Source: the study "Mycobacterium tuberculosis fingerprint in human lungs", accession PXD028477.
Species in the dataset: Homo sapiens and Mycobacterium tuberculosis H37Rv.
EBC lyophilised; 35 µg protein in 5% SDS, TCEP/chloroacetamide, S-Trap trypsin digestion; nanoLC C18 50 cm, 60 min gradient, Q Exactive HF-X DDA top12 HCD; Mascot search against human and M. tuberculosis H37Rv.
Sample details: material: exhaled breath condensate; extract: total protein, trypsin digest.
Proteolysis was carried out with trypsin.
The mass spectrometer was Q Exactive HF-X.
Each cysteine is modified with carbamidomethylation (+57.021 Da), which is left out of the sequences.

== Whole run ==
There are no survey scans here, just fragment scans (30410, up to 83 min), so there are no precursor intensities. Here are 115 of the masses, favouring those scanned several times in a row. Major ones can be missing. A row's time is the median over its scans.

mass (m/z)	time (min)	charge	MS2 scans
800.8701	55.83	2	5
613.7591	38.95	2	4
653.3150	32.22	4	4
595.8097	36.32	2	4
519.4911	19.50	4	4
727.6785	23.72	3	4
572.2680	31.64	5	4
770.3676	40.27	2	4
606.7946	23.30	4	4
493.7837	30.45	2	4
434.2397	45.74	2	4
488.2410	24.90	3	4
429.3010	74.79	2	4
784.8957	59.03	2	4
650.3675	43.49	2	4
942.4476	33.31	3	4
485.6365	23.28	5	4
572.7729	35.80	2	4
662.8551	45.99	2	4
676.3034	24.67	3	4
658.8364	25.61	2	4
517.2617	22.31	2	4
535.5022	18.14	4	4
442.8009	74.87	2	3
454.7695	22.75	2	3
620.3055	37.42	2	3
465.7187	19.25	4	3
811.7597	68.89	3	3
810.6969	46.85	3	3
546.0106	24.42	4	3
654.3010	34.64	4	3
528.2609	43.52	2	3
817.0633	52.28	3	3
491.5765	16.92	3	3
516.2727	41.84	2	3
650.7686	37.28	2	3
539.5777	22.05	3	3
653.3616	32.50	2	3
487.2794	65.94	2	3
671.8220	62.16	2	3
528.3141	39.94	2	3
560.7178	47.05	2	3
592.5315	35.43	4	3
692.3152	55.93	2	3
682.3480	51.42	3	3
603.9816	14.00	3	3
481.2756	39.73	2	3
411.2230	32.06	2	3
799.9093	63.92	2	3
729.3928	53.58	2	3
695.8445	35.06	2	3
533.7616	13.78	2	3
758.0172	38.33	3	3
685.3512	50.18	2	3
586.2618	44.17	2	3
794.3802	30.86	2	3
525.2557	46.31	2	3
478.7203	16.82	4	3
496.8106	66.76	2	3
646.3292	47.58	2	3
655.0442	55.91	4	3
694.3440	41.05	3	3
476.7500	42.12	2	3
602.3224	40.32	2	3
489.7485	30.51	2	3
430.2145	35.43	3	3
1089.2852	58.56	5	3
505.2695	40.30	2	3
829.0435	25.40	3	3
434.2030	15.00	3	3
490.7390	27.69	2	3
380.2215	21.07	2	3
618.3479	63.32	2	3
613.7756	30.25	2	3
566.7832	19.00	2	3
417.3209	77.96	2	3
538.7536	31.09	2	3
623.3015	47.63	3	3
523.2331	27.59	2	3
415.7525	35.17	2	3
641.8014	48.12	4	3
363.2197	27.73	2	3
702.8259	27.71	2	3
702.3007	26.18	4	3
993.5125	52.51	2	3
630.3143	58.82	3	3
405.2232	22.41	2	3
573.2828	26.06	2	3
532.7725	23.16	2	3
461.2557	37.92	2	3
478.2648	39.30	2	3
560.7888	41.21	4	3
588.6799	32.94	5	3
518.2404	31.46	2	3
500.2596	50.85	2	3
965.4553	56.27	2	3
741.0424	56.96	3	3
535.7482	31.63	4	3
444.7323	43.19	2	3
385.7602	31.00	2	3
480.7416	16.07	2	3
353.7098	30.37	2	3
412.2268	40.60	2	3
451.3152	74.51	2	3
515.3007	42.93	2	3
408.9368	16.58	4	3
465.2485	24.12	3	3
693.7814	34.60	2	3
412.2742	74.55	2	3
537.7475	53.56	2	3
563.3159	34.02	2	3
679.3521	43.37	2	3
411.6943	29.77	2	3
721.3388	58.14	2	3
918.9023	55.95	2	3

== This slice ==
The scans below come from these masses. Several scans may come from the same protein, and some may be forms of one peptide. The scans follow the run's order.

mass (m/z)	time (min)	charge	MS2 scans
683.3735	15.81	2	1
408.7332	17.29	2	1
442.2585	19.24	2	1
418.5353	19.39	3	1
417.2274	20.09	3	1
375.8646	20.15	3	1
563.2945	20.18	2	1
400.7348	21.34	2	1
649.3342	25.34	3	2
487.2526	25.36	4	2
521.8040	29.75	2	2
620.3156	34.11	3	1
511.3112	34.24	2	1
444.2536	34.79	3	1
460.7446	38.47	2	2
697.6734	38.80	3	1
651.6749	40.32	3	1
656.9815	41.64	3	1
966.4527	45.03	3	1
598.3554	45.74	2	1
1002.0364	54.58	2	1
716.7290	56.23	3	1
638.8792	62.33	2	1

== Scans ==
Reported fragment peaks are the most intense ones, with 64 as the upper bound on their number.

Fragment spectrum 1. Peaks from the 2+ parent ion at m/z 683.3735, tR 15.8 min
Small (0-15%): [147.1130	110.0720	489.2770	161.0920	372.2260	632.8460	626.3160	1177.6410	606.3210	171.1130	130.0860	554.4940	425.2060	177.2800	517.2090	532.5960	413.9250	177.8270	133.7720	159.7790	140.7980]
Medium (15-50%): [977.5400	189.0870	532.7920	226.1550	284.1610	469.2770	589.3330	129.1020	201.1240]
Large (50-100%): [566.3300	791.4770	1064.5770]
Peak labels: {"129.10": "y1-18", "130.09": "y1-17", "147.11": "y1", "161.09": "a2", "189.09": "b2", "201.12": "int(SL)", "226.16": "int(PK)", "284.16": "b3-18", "372.23": "y3", "469.28": "y4", "489.28": "y9^2", "532.79": "y10^2", "566.33": "y5", "589.33": "y11^2", "632.85": "y12^2", "791.48": "y7", "977.54": "y9", "1064.58": "y10"}
Proposed sequence: TSLSGEPKPPPQK
Estimated probability: 0.99
Alternatives: none found
From: 3-hydroxyacyl-thioester dehydratase X (htdX, O53664)

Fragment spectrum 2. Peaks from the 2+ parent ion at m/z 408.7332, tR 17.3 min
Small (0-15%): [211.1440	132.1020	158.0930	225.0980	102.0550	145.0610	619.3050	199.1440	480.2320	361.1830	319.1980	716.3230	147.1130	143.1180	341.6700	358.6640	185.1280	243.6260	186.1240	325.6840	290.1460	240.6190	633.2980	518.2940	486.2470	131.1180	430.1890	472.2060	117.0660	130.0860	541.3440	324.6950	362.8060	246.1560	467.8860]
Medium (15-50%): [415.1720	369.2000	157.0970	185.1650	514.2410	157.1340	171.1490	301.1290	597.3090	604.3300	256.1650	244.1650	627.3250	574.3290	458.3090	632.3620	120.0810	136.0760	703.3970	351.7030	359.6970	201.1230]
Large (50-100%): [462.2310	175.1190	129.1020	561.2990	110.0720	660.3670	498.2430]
Peak labels: {"129.10": "a2", "157.10": "b2", "158.09": "y1-17", "175.12": "y1", "256.17": "b3", "290.15": "y2", "361.18": "y3", "462.23": "y4", "561.30": "y5", "660.37": "y6"}
Proposed sequence: GVVVTADR
Estimated probability: 0.99
Alternatives: none found
From: Phosphoribosylamine--glycine ligase (purD, P9WHM9)

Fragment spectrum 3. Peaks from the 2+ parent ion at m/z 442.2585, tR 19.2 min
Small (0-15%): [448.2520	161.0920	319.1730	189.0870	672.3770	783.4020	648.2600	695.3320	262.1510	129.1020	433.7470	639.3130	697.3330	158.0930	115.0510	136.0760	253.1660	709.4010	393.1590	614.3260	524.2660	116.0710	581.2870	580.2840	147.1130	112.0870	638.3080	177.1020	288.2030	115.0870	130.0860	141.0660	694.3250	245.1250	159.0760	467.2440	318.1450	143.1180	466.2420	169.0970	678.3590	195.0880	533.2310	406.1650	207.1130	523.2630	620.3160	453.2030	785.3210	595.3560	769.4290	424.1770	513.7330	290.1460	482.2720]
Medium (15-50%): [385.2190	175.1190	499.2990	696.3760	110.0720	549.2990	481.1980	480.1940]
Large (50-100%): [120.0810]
Peak labels: {"112.09": "imm. R-17", "158.09": "y1-17", "175.12": "y1", "253.17": "b2-17", "385.22": "b3", "433.75": "p-17^2", "482.27": "b4", "499.30": "y4", "595.36": "b5", "614.33": "y5", "709.40": "b6"}
Proposed sequence: LRDPLNR
Estimated probability: 0.98
Alternatives: none found
From: Probable acyl-CoA dehydrogenase FadE24 (fadE24, P95187)
Looks chimeric with: HGGGGGGFGGGGFGSR/3 at m/z 440.87, with b2 195.09, y2 262.15, y3 319.17, y4 466.24, b7 480.19, y5 523.26, y6 580.28, y8 694.33

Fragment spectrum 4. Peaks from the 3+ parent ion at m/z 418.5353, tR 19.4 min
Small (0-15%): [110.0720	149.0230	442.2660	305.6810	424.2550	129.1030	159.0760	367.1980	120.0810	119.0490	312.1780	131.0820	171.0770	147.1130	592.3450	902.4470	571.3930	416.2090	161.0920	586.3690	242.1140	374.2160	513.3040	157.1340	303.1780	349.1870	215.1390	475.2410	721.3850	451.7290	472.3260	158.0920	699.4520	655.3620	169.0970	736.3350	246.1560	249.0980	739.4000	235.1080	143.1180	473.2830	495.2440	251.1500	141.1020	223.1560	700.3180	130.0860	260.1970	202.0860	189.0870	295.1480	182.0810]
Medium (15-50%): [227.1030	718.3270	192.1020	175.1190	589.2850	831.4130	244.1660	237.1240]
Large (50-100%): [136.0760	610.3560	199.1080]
Peak labels: {"110.07": "imm. H", "136.08": "imm. Y", "158.09": "y1-17", "175.12": "y1", "237.12": "a2", "295.15": "y4^2", "312.18": "y2", "416.21": "y6^2", "451.73": "y7^2", "475.24": "y3", "495.24": "y8^2", "589.29": "y4", "700.32": "y5-18", "718.33": "y5", "831.41": "y6", "902.45": "y7"}
Proposed sequence: YTSALENYHR
Estimated probability: 0.99
Alternatives: none found
From: Conserved protein (Rv3210c, O05856)

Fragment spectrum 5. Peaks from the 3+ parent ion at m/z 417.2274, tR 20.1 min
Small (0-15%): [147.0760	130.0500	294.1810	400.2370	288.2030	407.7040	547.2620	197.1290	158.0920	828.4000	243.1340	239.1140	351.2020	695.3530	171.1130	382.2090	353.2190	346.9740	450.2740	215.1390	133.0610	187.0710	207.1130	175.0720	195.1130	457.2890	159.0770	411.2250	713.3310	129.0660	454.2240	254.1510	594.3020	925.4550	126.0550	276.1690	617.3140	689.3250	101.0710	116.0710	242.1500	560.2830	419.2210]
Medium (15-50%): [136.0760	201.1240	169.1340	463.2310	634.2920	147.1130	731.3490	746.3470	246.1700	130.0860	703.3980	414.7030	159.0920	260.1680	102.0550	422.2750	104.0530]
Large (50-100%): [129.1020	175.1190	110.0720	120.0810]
Peak labels: {"102.06": "imm. E", "158.09": "y1-17", "159.09": "imm. W", "169.13": "a2", "175.12": "y1", "197.13": "b2", "260.17": "b5^2", "411.23": "p-18^3", "414.70": "y7^2", "422.28": "b4", "454.22": "y8-18^2", "463.23": "y8^2", "547.26": "y4", "634.29": "y5", "713.33": "y6-18", "731.35": "y6", "828.40": "y7", "925.46": "y8"}
Proposed sequence: PVKPPPSEGWR
Estimated probability: 0.99
Alternatives: none found
From: Conserved protein (Rv0530, O06396)

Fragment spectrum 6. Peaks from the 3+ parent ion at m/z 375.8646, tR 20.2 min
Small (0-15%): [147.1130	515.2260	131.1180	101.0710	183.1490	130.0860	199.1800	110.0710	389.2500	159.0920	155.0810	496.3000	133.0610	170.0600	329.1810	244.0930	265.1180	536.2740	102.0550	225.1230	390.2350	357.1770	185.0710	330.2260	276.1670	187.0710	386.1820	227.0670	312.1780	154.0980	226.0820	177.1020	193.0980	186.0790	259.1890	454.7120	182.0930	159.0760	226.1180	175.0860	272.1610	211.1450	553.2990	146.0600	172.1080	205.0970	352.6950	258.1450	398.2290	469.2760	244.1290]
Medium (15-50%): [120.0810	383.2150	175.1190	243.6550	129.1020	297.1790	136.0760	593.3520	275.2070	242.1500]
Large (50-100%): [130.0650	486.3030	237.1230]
Peak labels: {"101.07": "a1", "102.06": "imm. E", "110.07": "imm. H", "120.08": "imm. F", "172.11": "a2", "175.12": "y1", "182.09": "b2-18", "297.18": "y5^2", "312.18": "y2", "352.70": "y6-18^2", "383.22": "y3", "386.18": "b4-18", "496.30": "y4", "515.23": "b5-18", "593.35": "y5"}
Proposed sequence: QAFGEPIAHR
Estimated probability: 0.99
Alternatives: none found
From: Probable acyl-CoA dehydrogenase FadE24 (fadE24, P95187)

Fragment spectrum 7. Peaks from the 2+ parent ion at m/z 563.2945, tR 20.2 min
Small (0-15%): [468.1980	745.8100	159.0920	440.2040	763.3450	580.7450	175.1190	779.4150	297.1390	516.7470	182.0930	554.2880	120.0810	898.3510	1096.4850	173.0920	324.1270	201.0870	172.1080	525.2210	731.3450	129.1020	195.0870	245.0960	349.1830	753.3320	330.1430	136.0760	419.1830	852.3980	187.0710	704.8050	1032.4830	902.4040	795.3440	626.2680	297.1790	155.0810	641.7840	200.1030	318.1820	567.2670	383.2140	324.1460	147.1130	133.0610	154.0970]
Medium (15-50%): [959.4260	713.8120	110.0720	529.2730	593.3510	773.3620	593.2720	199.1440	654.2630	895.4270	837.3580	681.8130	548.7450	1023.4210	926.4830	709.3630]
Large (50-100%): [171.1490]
Same neutral mass as scan 6, in a different charge state and at about the same time. The peaks in common include scan 6's y1, y3, y5 and y5^2.
Peak labels: {"110.07": "imm. H", "120.08": "imm. F", "172.11": "a2", "175.12": "y1", "182.09": "b2-18", "200.10": "b2", "297.18": "y5^2", "330.14": "b3-17", "383.21": "y3", "554.29": "p-18^2", "593.35": "y5", "779.42": "y7", "926.48": "y8"}
Proposed sequence: QAFGEPIAHR
Estimated probability: 0.99
Alternatives: none found
From: Probable acyl-CoA dehydrogenase FadE24 (fadE24, P95187)
Looks chimeric with: VVGSWHGEPM[+15.9949]PM[+15.9949]SSR/3 at m/z 563.59, with b2 199.14, y3 349.18, b5 529.27, y5 593.27, y7 837.36, b8 852.40, y9 1023.42, b10 1096.49

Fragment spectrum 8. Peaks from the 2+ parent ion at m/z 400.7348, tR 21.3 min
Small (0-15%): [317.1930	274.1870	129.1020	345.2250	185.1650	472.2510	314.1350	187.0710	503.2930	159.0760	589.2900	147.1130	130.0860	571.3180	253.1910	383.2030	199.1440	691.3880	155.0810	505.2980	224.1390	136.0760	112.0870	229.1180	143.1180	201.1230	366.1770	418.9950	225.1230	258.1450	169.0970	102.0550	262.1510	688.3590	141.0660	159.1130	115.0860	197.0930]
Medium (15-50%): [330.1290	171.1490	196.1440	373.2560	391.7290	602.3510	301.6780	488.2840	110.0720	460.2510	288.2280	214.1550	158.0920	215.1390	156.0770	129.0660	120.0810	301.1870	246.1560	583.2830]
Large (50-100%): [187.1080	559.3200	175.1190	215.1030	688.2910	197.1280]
Peak labels: {"112.09": "imm. R-17", "158.09": "y1-17", "175.12": "y1", "214.16": "a2", "224.14": "b2-18", "225.12": "b2-17", "274.19": "y2", "373.26": "y3", "391.73": "p-18^2", "488.28": "y4", "559.32": "y5"}
Proposed sequence: QIADVVR
Estimated probability: 0.90
Alternatives: none found
From: Uridylate kinase (pyrH, P9WHK5)

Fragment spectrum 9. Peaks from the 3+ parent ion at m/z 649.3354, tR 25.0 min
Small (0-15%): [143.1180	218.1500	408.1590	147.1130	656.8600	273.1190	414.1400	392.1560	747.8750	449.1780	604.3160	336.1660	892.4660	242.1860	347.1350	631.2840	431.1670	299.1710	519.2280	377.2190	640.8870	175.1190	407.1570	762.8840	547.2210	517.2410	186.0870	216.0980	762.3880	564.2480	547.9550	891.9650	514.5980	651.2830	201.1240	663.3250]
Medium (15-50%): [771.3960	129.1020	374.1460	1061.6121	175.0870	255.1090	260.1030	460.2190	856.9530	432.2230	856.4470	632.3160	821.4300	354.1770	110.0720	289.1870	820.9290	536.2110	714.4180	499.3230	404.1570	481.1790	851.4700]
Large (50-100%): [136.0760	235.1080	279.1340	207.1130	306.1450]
Peak labels: {"110.07": "imm. H", "129.10": "y1-18", "136.08": "imm. Y", "147.11": "y1", "201.12": "y2-17", "207.11": "a2", "216.10": "int(TN)", "218.15": "y2", "235.11": "b2", "289.19": "y3", "299.17": "int(AAVG)", "306.15": "b3", "499.32": "y5", "656.86": "y12^2", "714.42": "y7", "762.39": "y15-18^2", "762.88": "y15-17^2", "771.40": "y15^2", "820.93": "y16^2", "821.43": "y16^2+i", "851.47": "y8", "856.45": "y17^2", "856.95": "y17^2+i", "891.97": "y18^2", "892.47": "y18^2+i", "1061.61": "y10"}
Proposed sequence: YAAVGGDHNPIHTNPIAAK
Estimated probability: 0.99
Alternatives: none found
From: 3-hydroxyacyl-thioester dehydratase X (htdX, O53664)

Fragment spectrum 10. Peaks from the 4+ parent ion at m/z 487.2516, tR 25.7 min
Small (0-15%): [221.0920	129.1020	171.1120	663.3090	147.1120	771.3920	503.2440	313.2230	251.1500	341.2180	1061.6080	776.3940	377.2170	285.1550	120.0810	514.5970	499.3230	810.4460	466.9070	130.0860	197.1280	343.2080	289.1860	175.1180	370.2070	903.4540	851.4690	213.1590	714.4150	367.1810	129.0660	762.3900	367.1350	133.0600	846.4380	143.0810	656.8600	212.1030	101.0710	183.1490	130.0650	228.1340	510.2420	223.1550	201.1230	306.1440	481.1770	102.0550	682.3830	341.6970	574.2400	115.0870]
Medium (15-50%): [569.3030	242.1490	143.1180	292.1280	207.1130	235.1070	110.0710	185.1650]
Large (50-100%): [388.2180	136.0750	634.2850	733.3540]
Same neutral mass as scan 9, in a different charge state. Shared peaks include scan 9's y1, y3, y5, y7, y8, y10, y12^2 and y15^2.
Peak labels: {"110.07": "imm. H", "129.10": "y1-18", "130.09": "y1-17", "136.08": "imm. Y", "147.11": "y1", "201.12": "y2-17", "207.11": "a2", "228.13": "int(AVG)", "235.11": "b2", "285.16": "int(AVGG)", "289.19": "y3", "306.14": "b3", "367.14": "int(DHN)", "499.32": "y5", "514.60": "y15^3", "634.29": "b7", "656.86": "y12^2", "714.42": "y7", "762.39": "y15-18^2", "771.39": "y15^2", "851.47": "y8", "1061.61": "y10"}
Proposed sequence: YAAVGGDHNPIHTNPIAAK
Estimated probability: 0.99
Alternatives: none found
From: 3-hydroxyacyl-thioester dehydratase X (htdX, O53664)
Looks chimeric with: AGLVMDPGSK/2 at m/z 487.75, with b2 129.07, b3 242.15, b4 341.22, y4 388.22, y5 503.24, y7 733.35, y8 846.44, y9 903.45

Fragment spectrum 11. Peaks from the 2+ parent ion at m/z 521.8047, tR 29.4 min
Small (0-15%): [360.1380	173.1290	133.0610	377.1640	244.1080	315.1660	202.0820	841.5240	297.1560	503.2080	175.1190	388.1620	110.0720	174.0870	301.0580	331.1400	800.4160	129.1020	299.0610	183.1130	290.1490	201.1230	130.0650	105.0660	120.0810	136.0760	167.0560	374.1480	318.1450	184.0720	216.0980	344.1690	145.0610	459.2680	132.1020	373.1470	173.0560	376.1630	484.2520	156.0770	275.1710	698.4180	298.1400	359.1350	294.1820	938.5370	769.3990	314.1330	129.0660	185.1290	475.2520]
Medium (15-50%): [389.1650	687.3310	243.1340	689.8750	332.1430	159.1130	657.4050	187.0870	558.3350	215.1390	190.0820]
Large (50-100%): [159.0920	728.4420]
Peak labels: {"174.09": "a2", "175.12": "y1", "184.07": "b2-18", "202.08": "b2", "297.16": "b3-18", "298.14": "b3-17", "315.17": "b3", "459.27": "y4", "558.34": "y5", "657.41": "y6", "728.44": "y7", "841.52": "y8"}
Proposed sequence: NSIAVVNAVR
Estimated probability: 0.99
Alternatives: none found
From: Conserved protein (Rv0530, O06396)

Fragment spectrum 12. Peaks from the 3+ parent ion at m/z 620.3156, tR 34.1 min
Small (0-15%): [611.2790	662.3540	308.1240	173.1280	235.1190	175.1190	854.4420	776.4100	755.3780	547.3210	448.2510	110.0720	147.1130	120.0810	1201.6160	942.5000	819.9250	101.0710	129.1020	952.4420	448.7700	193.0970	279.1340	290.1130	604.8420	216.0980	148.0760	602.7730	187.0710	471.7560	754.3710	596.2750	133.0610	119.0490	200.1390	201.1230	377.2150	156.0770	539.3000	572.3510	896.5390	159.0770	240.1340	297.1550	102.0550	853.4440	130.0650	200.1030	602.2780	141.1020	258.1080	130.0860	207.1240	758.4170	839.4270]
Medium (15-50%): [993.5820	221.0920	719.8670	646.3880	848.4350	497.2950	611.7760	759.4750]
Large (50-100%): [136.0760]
Peak labels: {"101.07": "imm. Q", "110.07": "imm. H", "136.08": "imm. Y", "173.13": "int(SL-28)", "175.12": "y1", "193.10": "a2", "201.12": "int(SL)", "207.12": "int(PH-28)", "216.10": "int(SQ)", "221.09": "b2", "235.12": "int(PH)", "290.11": "b3-18", "308.12": "b3", "377.22": "y3", "448.25": "y4", "448.77": "y8^2", "497.30": "y9^2", "547.32": "y5", "604.84": "y11^2", "646.39": "y6", "662.35": "y12^2", "719.87": "y13^2", "759.48": "y7", "776.41": "y14^2", "819.93": "y15^2", "839.43": "y16-18^2", "848.44": "y16^2", "896.54": "y8", "993.58": "y9"}
Proposed sequence: YGSLDDSQPHIVVATTR
Estimated probability: 0.99
Alternatives: none found
From: Valine--tRNA ligase (valS, P9WFS9)

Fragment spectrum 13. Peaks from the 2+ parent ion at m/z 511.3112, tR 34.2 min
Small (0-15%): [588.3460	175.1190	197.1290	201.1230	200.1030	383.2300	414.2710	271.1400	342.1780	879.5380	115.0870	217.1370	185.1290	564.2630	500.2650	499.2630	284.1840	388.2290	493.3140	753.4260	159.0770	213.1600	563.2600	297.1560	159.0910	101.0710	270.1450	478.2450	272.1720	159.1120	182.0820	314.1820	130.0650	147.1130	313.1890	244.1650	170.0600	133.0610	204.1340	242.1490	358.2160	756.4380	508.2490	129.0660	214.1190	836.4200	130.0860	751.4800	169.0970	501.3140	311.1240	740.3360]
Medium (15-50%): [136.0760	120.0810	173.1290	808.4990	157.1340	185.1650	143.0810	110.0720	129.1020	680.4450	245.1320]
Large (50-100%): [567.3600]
Peak labels: {"115.09": "a2", "143.08": "b2", "175.12": "y1", "200.10": "int(AAG)", "214.12": "b3", "242.15": "int(GAL)", "271.14": "b4", "272.17": "y2", "284.18": "y5^2", "313.19": "int(AGAL)", "314.18": "a5", "342.18": "b5", "567.36": "y5", "680.45": "y6", "751.48": "y7", "808.50": "y8", "879.54": "y9"}
Proposed sequence: AAAGALPVVPR
Estimated probability: 0.99
Alternatives: none found
From: 3-hydroxyacyl-thioester dehydratase X (htdX, O53664)

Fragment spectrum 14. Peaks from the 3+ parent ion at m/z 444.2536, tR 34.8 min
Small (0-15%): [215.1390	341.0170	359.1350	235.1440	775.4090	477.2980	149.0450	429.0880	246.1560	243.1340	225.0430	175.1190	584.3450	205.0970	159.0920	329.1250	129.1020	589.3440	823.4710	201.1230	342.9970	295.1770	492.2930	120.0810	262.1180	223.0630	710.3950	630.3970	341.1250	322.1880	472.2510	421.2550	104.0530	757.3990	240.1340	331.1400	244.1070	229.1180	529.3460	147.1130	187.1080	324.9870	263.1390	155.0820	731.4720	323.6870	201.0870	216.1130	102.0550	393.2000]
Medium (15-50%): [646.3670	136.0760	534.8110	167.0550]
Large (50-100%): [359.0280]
Peak labels: {"102.06": "imm. E", "136.08": "imm. Y", "175.12": "y1", "235.14": "a2", "246.16": "y2", "263.14": "b2", "472.25": "y4", "477.30": "y8^2", "534.81": "y9^2", "584.35": "y10^2", "710.40": "y6-17", "823.47": "y7-17"}
Proposed sequence: YVDLIVRPEAR
Estimated probability: 0.99
Alternatives: none found
From: Lysine--tRNA ligase 1 (lysS1, P9WFU9)

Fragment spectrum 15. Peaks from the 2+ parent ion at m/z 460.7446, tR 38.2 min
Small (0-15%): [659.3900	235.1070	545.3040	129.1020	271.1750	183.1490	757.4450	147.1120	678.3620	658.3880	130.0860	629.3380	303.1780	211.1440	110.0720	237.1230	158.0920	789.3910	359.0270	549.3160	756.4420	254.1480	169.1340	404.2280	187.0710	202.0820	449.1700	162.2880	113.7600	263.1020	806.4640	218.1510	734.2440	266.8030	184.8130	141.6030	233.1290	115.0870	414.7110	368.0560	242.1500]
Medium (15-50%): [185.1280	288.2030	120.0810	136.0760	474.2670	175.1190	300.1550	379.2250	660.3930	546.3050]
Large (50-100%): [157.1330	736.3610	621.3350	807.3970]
Peak labels: {"120.08": "imm. F", "157.13": "a2", "158.09": "y1-17", "175.12": "y1", "185.13": "b2", "187.07": "int(AD)", "235.11": "int(DF-28)", "263.10": "int(DF)", "271.18": "y2-17", "288.20": "y2", "300.16": "b3", "474.27": "y4", "621.34": "y5", "736.36": "y6", "789.39": "y7-18", "807.40": "y7"}
Proposed sequence: LADFGELR
Estimated probability: 0.95
Alternatives: none found
From: Phosphoribosylamine--glycine ligase (purD, P9WHM9)

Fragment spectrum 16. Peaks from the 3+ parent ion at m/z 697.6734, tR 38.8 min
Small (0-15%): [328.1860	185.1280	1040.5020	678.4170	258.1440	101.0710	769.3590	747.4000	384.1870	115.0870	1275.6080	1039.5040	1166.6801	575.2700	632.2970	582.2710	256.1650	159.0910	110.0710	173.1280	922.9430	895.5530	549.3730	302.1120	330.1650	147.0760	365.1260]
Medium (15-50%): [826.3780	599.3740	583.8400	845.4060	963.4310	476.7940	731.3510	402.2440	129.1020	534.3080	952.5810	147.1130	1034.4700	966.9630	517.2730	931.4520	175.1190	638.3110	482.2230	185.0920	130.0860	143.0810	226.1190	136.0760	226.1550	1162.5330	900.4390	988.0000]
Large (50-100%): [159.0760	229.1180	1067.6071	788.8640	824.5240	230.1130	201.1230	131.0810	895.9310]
Peak labels: {"101.07": "imm. Q", "110.07": "imm. H", "115.09": "int(AA-28)", "131.08": "a2", "143.08": "int(AA)", "159.08": "b2", "159.09": "imm. W", "175.12": "y1", "230.11": "b3", "302.11": "int(DW)", "330.17": "int(TLD)", "384.19": "b5-18", "402.24": "y3", "482.22": "y8^2", "517.27": "y4", "632.30": "y5", "638.31": "y11^2", "731.35": "y12^2", "769.36": "y6", "788.86": "y13^2", "826.38": "y7", "845.41": "y14^2", "895.93": "y15^2", "922.94": "y16-17^2", "931.45": "y16^2", "963.43": "y8", "966.96": "y17^2", "1034.47": "y9", "1039.50": "b10-18", "1040.50": "b10-17", "1162.53": "y10", "1275.61": "y11"}
Proposed sequence: SAAATLDWLQAHGHDDQVR
Estimated probability: 0.99
Alternatives: none found
From: Conserved protein (Rv0530, O06396)
Looks chimeric with: DLVDGAPKPLLEK/2 at m/z 697.90, with y1 147.11, b2 229.12, b3 328.19, y5 599.37, y7 824.52, y8 895.55, y9 952.58, y10 1067.61, y11 1166.68

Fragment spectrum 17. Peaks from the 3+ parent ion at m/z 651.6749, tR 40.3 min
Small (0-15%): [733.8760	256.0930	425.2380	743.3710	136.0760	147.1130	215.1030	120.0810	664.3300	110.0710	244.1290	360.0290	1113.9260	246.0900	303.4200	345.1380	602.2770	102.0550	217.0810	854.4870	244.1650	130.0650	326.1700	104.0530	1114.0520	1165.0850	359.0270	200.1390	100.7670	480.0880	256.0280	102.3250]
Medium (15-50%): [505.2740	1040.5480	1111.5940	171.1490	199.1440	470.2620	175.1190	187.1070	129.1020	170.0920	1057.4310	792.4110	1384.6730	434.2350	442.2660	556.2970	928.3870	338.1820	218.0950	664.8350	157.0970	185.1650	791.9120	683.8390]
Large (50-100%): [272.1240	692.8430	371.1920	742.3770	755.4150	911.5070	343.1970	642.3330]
Peak labels: {"102.06": "imm. E", "110.07": "imm. H", "129.10": "a2", "157.10": "b2", "171.15": "int(VV-28)", "175.12": "y1", "187.11": "int(DV-28)", "199.14": "int(VV)", "215.10": "int(DV)", "217.08": "int(SE)", "244.13": "a3", "272.12": "b3", "343.20": "a4", "345.14": "int(GSEA)", "371.19": "b4", "434.24": "y4", "442.27": "a5", "470.26": "b5", "505.27": "y5", "556.30": "y11^2", "642.33": "y6", "664.33": "y13^2", "664.84": "y13^2+i", "683.84": "y14-18^2", "692.84": "y14^2", "742.38": "y15^2", "755.42": "y7", "791.91": "y16^2", "792.41": "y16^2+i", "854.49": "y8", "911.51": "y9", "1040.55": "y10", "1111.59": "y11", "1384.67": "y14"}
Proposed sequence: VGDVVVGSEAEGVLHAGTTR
Estimated probability: 0.99
Alternatives: none found
From: Phosphoribosylamine--glycine ligase (purD, P9WHM9)

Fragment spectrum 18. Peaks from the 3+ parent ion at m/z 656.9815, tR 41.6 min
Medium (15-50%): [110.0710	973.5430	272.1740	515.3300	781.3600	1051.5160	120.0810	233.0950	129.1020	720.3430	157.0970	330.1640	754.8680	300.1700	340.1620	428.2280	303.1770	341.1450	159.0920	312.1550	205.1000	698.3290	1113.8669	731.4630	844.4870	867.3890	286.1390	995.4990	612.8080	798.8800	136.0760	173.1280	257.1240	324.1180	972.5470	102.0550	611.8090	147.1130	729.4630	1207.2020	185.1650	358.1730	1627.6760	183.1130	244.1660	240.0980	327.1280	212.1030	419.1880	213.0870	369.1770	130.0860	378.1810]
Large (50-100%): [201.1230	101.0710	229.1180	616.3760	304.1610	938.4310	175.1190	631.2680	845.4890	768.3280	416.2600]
Peak labels: {"102.06": "imm. E", "110.07": "imm. H", "175.12": "y1", "201.12": "a2", "229.12": "b2", "304.16": "y2", "312.16": "b3-18", "330.16": "b3", "419.19": "y3", "631.27": "y5", "698.33": "y13^2", "754.87": "y14^2", "768.33": "y6", "867.39": "y7", "938.43": "y8", "1051.52": "y9"}
Proposed sequence: VETMLGDTAIAVHPDDER
Estimated probability: 0.99
Alternatives: none found
From: Valine--tRNA ligase (valS, P9WFS9)
Looks chimeric with: IDGTHQTLQGADLTVIGAR/3 at m/z 656.02, with b3 286.14, y3 303.18, y4 416.26, y5 515.33, y6 616.38, y7 729.46, y8 844.49, y10 972.55

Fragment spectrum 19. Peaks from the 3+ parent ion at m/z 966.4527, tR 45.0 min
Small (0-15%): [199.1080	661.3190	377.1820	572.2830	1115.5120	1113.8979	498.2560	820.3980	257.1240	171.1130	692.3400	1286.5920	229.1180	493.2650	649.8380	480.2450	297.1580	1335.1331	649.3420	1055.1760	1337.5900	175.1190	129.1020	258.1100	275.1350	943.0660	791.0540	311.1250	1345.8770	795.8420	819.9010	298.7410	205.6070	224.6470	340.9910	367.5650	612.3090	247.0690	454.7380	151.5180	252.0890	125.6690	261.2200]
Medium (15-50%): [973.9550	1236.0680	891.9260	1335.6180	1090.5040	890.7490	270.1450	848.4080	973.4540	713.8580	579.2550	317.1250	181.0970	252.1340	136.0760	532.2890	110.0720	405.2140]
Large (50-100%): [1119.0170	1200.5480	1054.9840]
Peak labels: {"136.08": "imm. Y", "171.11": "int(PT-28)", "175.12": "y1", "181.10": "int(PT-18)", "199.11": "int(PT)", "229.12": "b2", "252.13": "int(PTA-18)", "270.15": "int(PTA)", "480.25": "b5-18", "493.27": "y8^2", "498.26": "b5", "532.29": "y4", "612.31": "y11-17^2", "649.34": "y12^2", "649.84": "y12^2+i", "661.32": "b6", "713.86": "y13^2", "819.90": "y15^2", "820.40": "y15^2+i", "848.41": "y16^2", "891.93": "y17^2", "973.45": "y18^2", "973.96": "y18^2+i", "1054.98": "y19^2", "1090.50": "y20^2", "1115.51": "b10", "1119.02": "y21^2", "1200.55": "y22^2", "1236.07": "y23^2", "1286.59": "y24^2"}
Proposed sequence: LDPTAYGAYYSGPDEGPASPAERPPYR
Estimated probability: 0.99
Alternatives: none found
From: Conserved protein (Rv0530, O06396)

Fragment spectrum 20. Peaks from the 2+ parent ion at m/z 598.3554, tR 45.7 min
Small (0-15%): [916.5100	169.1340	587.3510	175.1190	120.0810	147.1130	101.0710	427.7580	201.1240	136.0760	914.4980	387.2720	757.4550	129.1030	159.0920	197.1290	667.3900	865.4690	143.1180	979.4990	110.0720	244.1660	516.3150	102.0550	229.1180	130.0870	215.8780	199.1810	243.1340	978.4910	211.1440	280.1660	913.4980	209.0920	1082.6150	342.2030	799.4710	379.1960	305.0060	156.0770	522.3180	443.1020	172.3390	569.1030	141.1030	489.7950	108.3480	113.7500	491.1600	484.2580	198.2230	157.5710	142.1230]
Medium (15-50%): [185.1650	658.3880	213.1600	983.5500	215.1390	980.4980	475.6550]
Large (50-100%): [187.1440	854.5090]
Peak labels: {"102.06": "imm. E", "175.12": "y1", "185.17": "a2", "213.16": "b2", "342.20": "b3", "387.27": "y3", "427.76": "y8^2", "516.32": "y4", "587.35": "y5", "658.39": "y6", "757.46": "y7", "854.51": "y8", "983.55": "y9", "1082.62": "y10"}
Proposed sequence: IVEPVAAELVR
Estimated probability: 0.99
Alternatives: none found
From: Phosphoribosylamine--glycine ligase (purD, P9WHM9)

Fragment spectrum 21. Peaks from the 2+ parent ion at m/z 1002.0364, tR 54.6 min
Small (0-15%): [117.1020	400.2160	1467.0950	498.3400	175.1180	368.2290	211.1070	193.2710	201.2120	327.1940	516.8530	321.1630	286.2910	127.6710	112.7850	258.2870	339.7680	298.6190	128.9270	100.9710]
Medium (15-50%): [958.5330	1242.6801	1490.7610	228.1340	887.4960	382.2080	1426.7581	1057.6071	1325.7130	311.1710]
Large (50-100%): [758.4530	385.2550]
Peak labels: {"175.12": "y1", "211.11": "b2-17", "228.13": "b2", "311.17": "b3-18", "368.23": "y3-17", "382.21": "b4-18", "385.26": "y3", "400.22": "b4", "498.34": "y4", "758.45": "y6", "887.50": "y7", "958.53": "y8", "1057.61": "y9", "1242.68": "y11", "1325.71": "y12-64", "1426.76": "y13-64", "1490.76": "y13"}
Proposed sequence: VQTAITM[+15.9949]GQVAEPYLPLR
Estimated probability: 0.99
Alternatives: none found
From: Uridylate kinase (pyrH, P9WHK5)

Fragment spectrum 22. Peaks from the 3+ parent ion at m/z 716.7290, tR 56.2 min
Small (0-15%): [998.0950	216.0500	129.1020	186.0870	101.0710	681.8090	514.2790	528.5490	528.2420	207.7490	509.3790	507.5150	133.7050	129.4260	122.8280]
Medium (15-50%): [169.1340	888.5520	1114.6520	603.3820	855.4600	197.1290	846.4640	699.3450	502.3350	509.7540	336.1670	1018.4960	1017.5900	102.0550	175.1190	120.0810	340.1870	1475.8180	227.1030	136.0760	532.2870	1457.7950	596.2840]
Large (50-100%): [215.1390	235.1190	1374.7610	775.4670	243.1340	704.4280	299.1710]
Peak labels: {"102.06": "imm. E", "136.08": "imm. Y", "169.13": "int(PV-28)", "175.12": "y1", "197.13": "int(PV)", "215.14": "a2", "227.10": "int(EP)", "235.12": "int(PH)", "243.13": "b2", "336.17": "int(PHT)", "340.19": "b3", "502.34": "y4", "532.29": "int(PVPHT)", "596.28": "int(PHTPY)", "603.38": "y5", "704.43": "y6", "775.47": "y7", "846.46": "y15-18^2", "855.46": "y15^2", "888.55": "y8", "1017.59": "y9", "1114.65": "y10", "1374.76": "y12", "1457.80": "y13-18", "1475.82": "y13"}
Proposed sequence: LEPVPHTPYPELATTTLLR
Estimated probability: 0.99
Alternatives: none found
From: Conserved protein (Rv0530, O06396)

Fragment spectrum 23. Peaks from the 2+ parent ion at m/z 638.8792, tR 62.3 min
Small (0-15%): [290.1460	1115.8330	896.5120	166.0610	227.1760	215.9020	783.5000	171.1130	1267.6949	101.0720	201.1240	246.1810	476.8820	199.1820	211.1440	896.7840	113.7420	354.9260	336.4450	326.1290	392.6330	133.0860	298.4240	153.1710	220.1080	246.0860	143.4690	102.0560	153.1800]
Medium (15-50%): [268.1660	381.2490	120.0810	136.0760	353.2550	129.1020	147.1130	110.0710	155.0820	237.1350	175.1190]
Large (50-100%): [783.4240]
Peak labels: {"129.10": "y1-18", "147.11": "y1", "211.14": "b2", "246.18": "y2", "268.17": "b3", "353.26": "a4", "381.25": "b4", "783.42": "y7", "896.51": "y8"}
Proposed sequence: LPGLLPPLDDVK
Estimated probability: 0.99
Alternatives: none found
From: Serine/threonine-protein kinase PknJ (pknJ, P9WI67)

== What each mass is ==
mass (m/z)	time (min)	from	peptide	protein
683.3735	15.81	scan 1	TSLSGEPKPPPQK	htdX
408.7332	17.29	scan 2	GVVVTADR	purD
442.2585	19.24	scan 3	LRDPLNR	fadE24
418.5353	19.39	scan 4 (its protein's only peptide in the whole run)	YTSALENYHR	Conserved protein (O05856) (rests on one peptide)
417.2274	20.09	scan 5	PVKPPPSEGWR	Conserved protein (O06396)
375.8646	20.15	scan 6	QAFGEPIAHR	fadE24
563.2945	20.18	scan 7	QAFGEPIAHR	fadE24
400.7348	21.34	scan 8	QIADVVR	pyrH
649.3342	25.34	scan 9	YAAVGGDHNPIHTNPIAAK	htdX
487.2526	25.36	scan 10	YAAVGGDHNPIHTNPIAAK	htdX
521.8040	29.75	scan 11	NSIAVVNAVR	Conserved protein (O06396)
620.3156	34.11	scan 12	YGSLDDSQPHIVVATTR	valS
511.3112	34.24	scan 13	AAAGALPVVPR	htdX
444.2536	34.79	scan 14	YVDLIVRPEAR	lysS1
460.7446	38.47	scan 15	LADFGELR	purD
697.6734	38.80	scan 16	SAAATLDWLQAHGHDDQVR	Conserved protein (O06396)
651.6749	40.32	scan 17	VGDVVVGSEAEGVLHAGTTR	purD
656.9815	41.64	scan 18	VETMLGDTAIAVHPDDER	valS
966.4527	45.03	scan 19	LDPTAYGAYYSGPDEGPASPAERPPYR	Conserved protein (O06396)
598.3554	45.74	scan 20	IVEPVAAELVR	purD
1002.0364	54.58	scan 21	VQTAITM[+15.9949]GQVAEPYLPLR	pyrH
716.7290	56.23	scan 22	LEPVPHTPYPELATTTLLR	Conserved protein (O06396)
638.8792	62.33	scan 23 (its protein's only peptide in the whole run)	LPGLLPPLDDVK	pknJ (rests on one peptide)

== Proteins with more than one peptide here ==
- Scans 1, 9, 10 and 13: 3 peptides of 3-hydroxyacyl-thioester dehydratase X (htdX, O53664). These scans cover residues 13-23, 151-163 and 184-202 of its 280 residues.
- Scans 2, 15, 17 and 20: 4 peptides of Phosphoribosylamine--glycine ligase (purD, P9WHM9). These scans cover residues 157-164, 248-258, 315-322 and 344-363 of its 422 residues.
- Scans 3, 6 and 7: 2 peptides of Probable acyl-CoA dehydrogenase FadE24 (fadE24, P95187). These scans cover residues 58-64 and 369-378 of its 468 residues.
- Scans 5, 11, 16, 19 and 22: 5 peptides of Conserved protein (Rv0530, O06396). These scans cover residues 58-114 and 304-332 of its 405 residues.
- Scans 8 and 21: 2 peptides of Uridylate kinase (pyrH, P9WHK5). These scans cover residues 60-66 and 124-141 of its 261 residues.
- Scans 12 and 18: 2 peptides of Valine--tRNA ligase (valS, P9WFS9). These scans cover residues 212-246 of its 886 residues.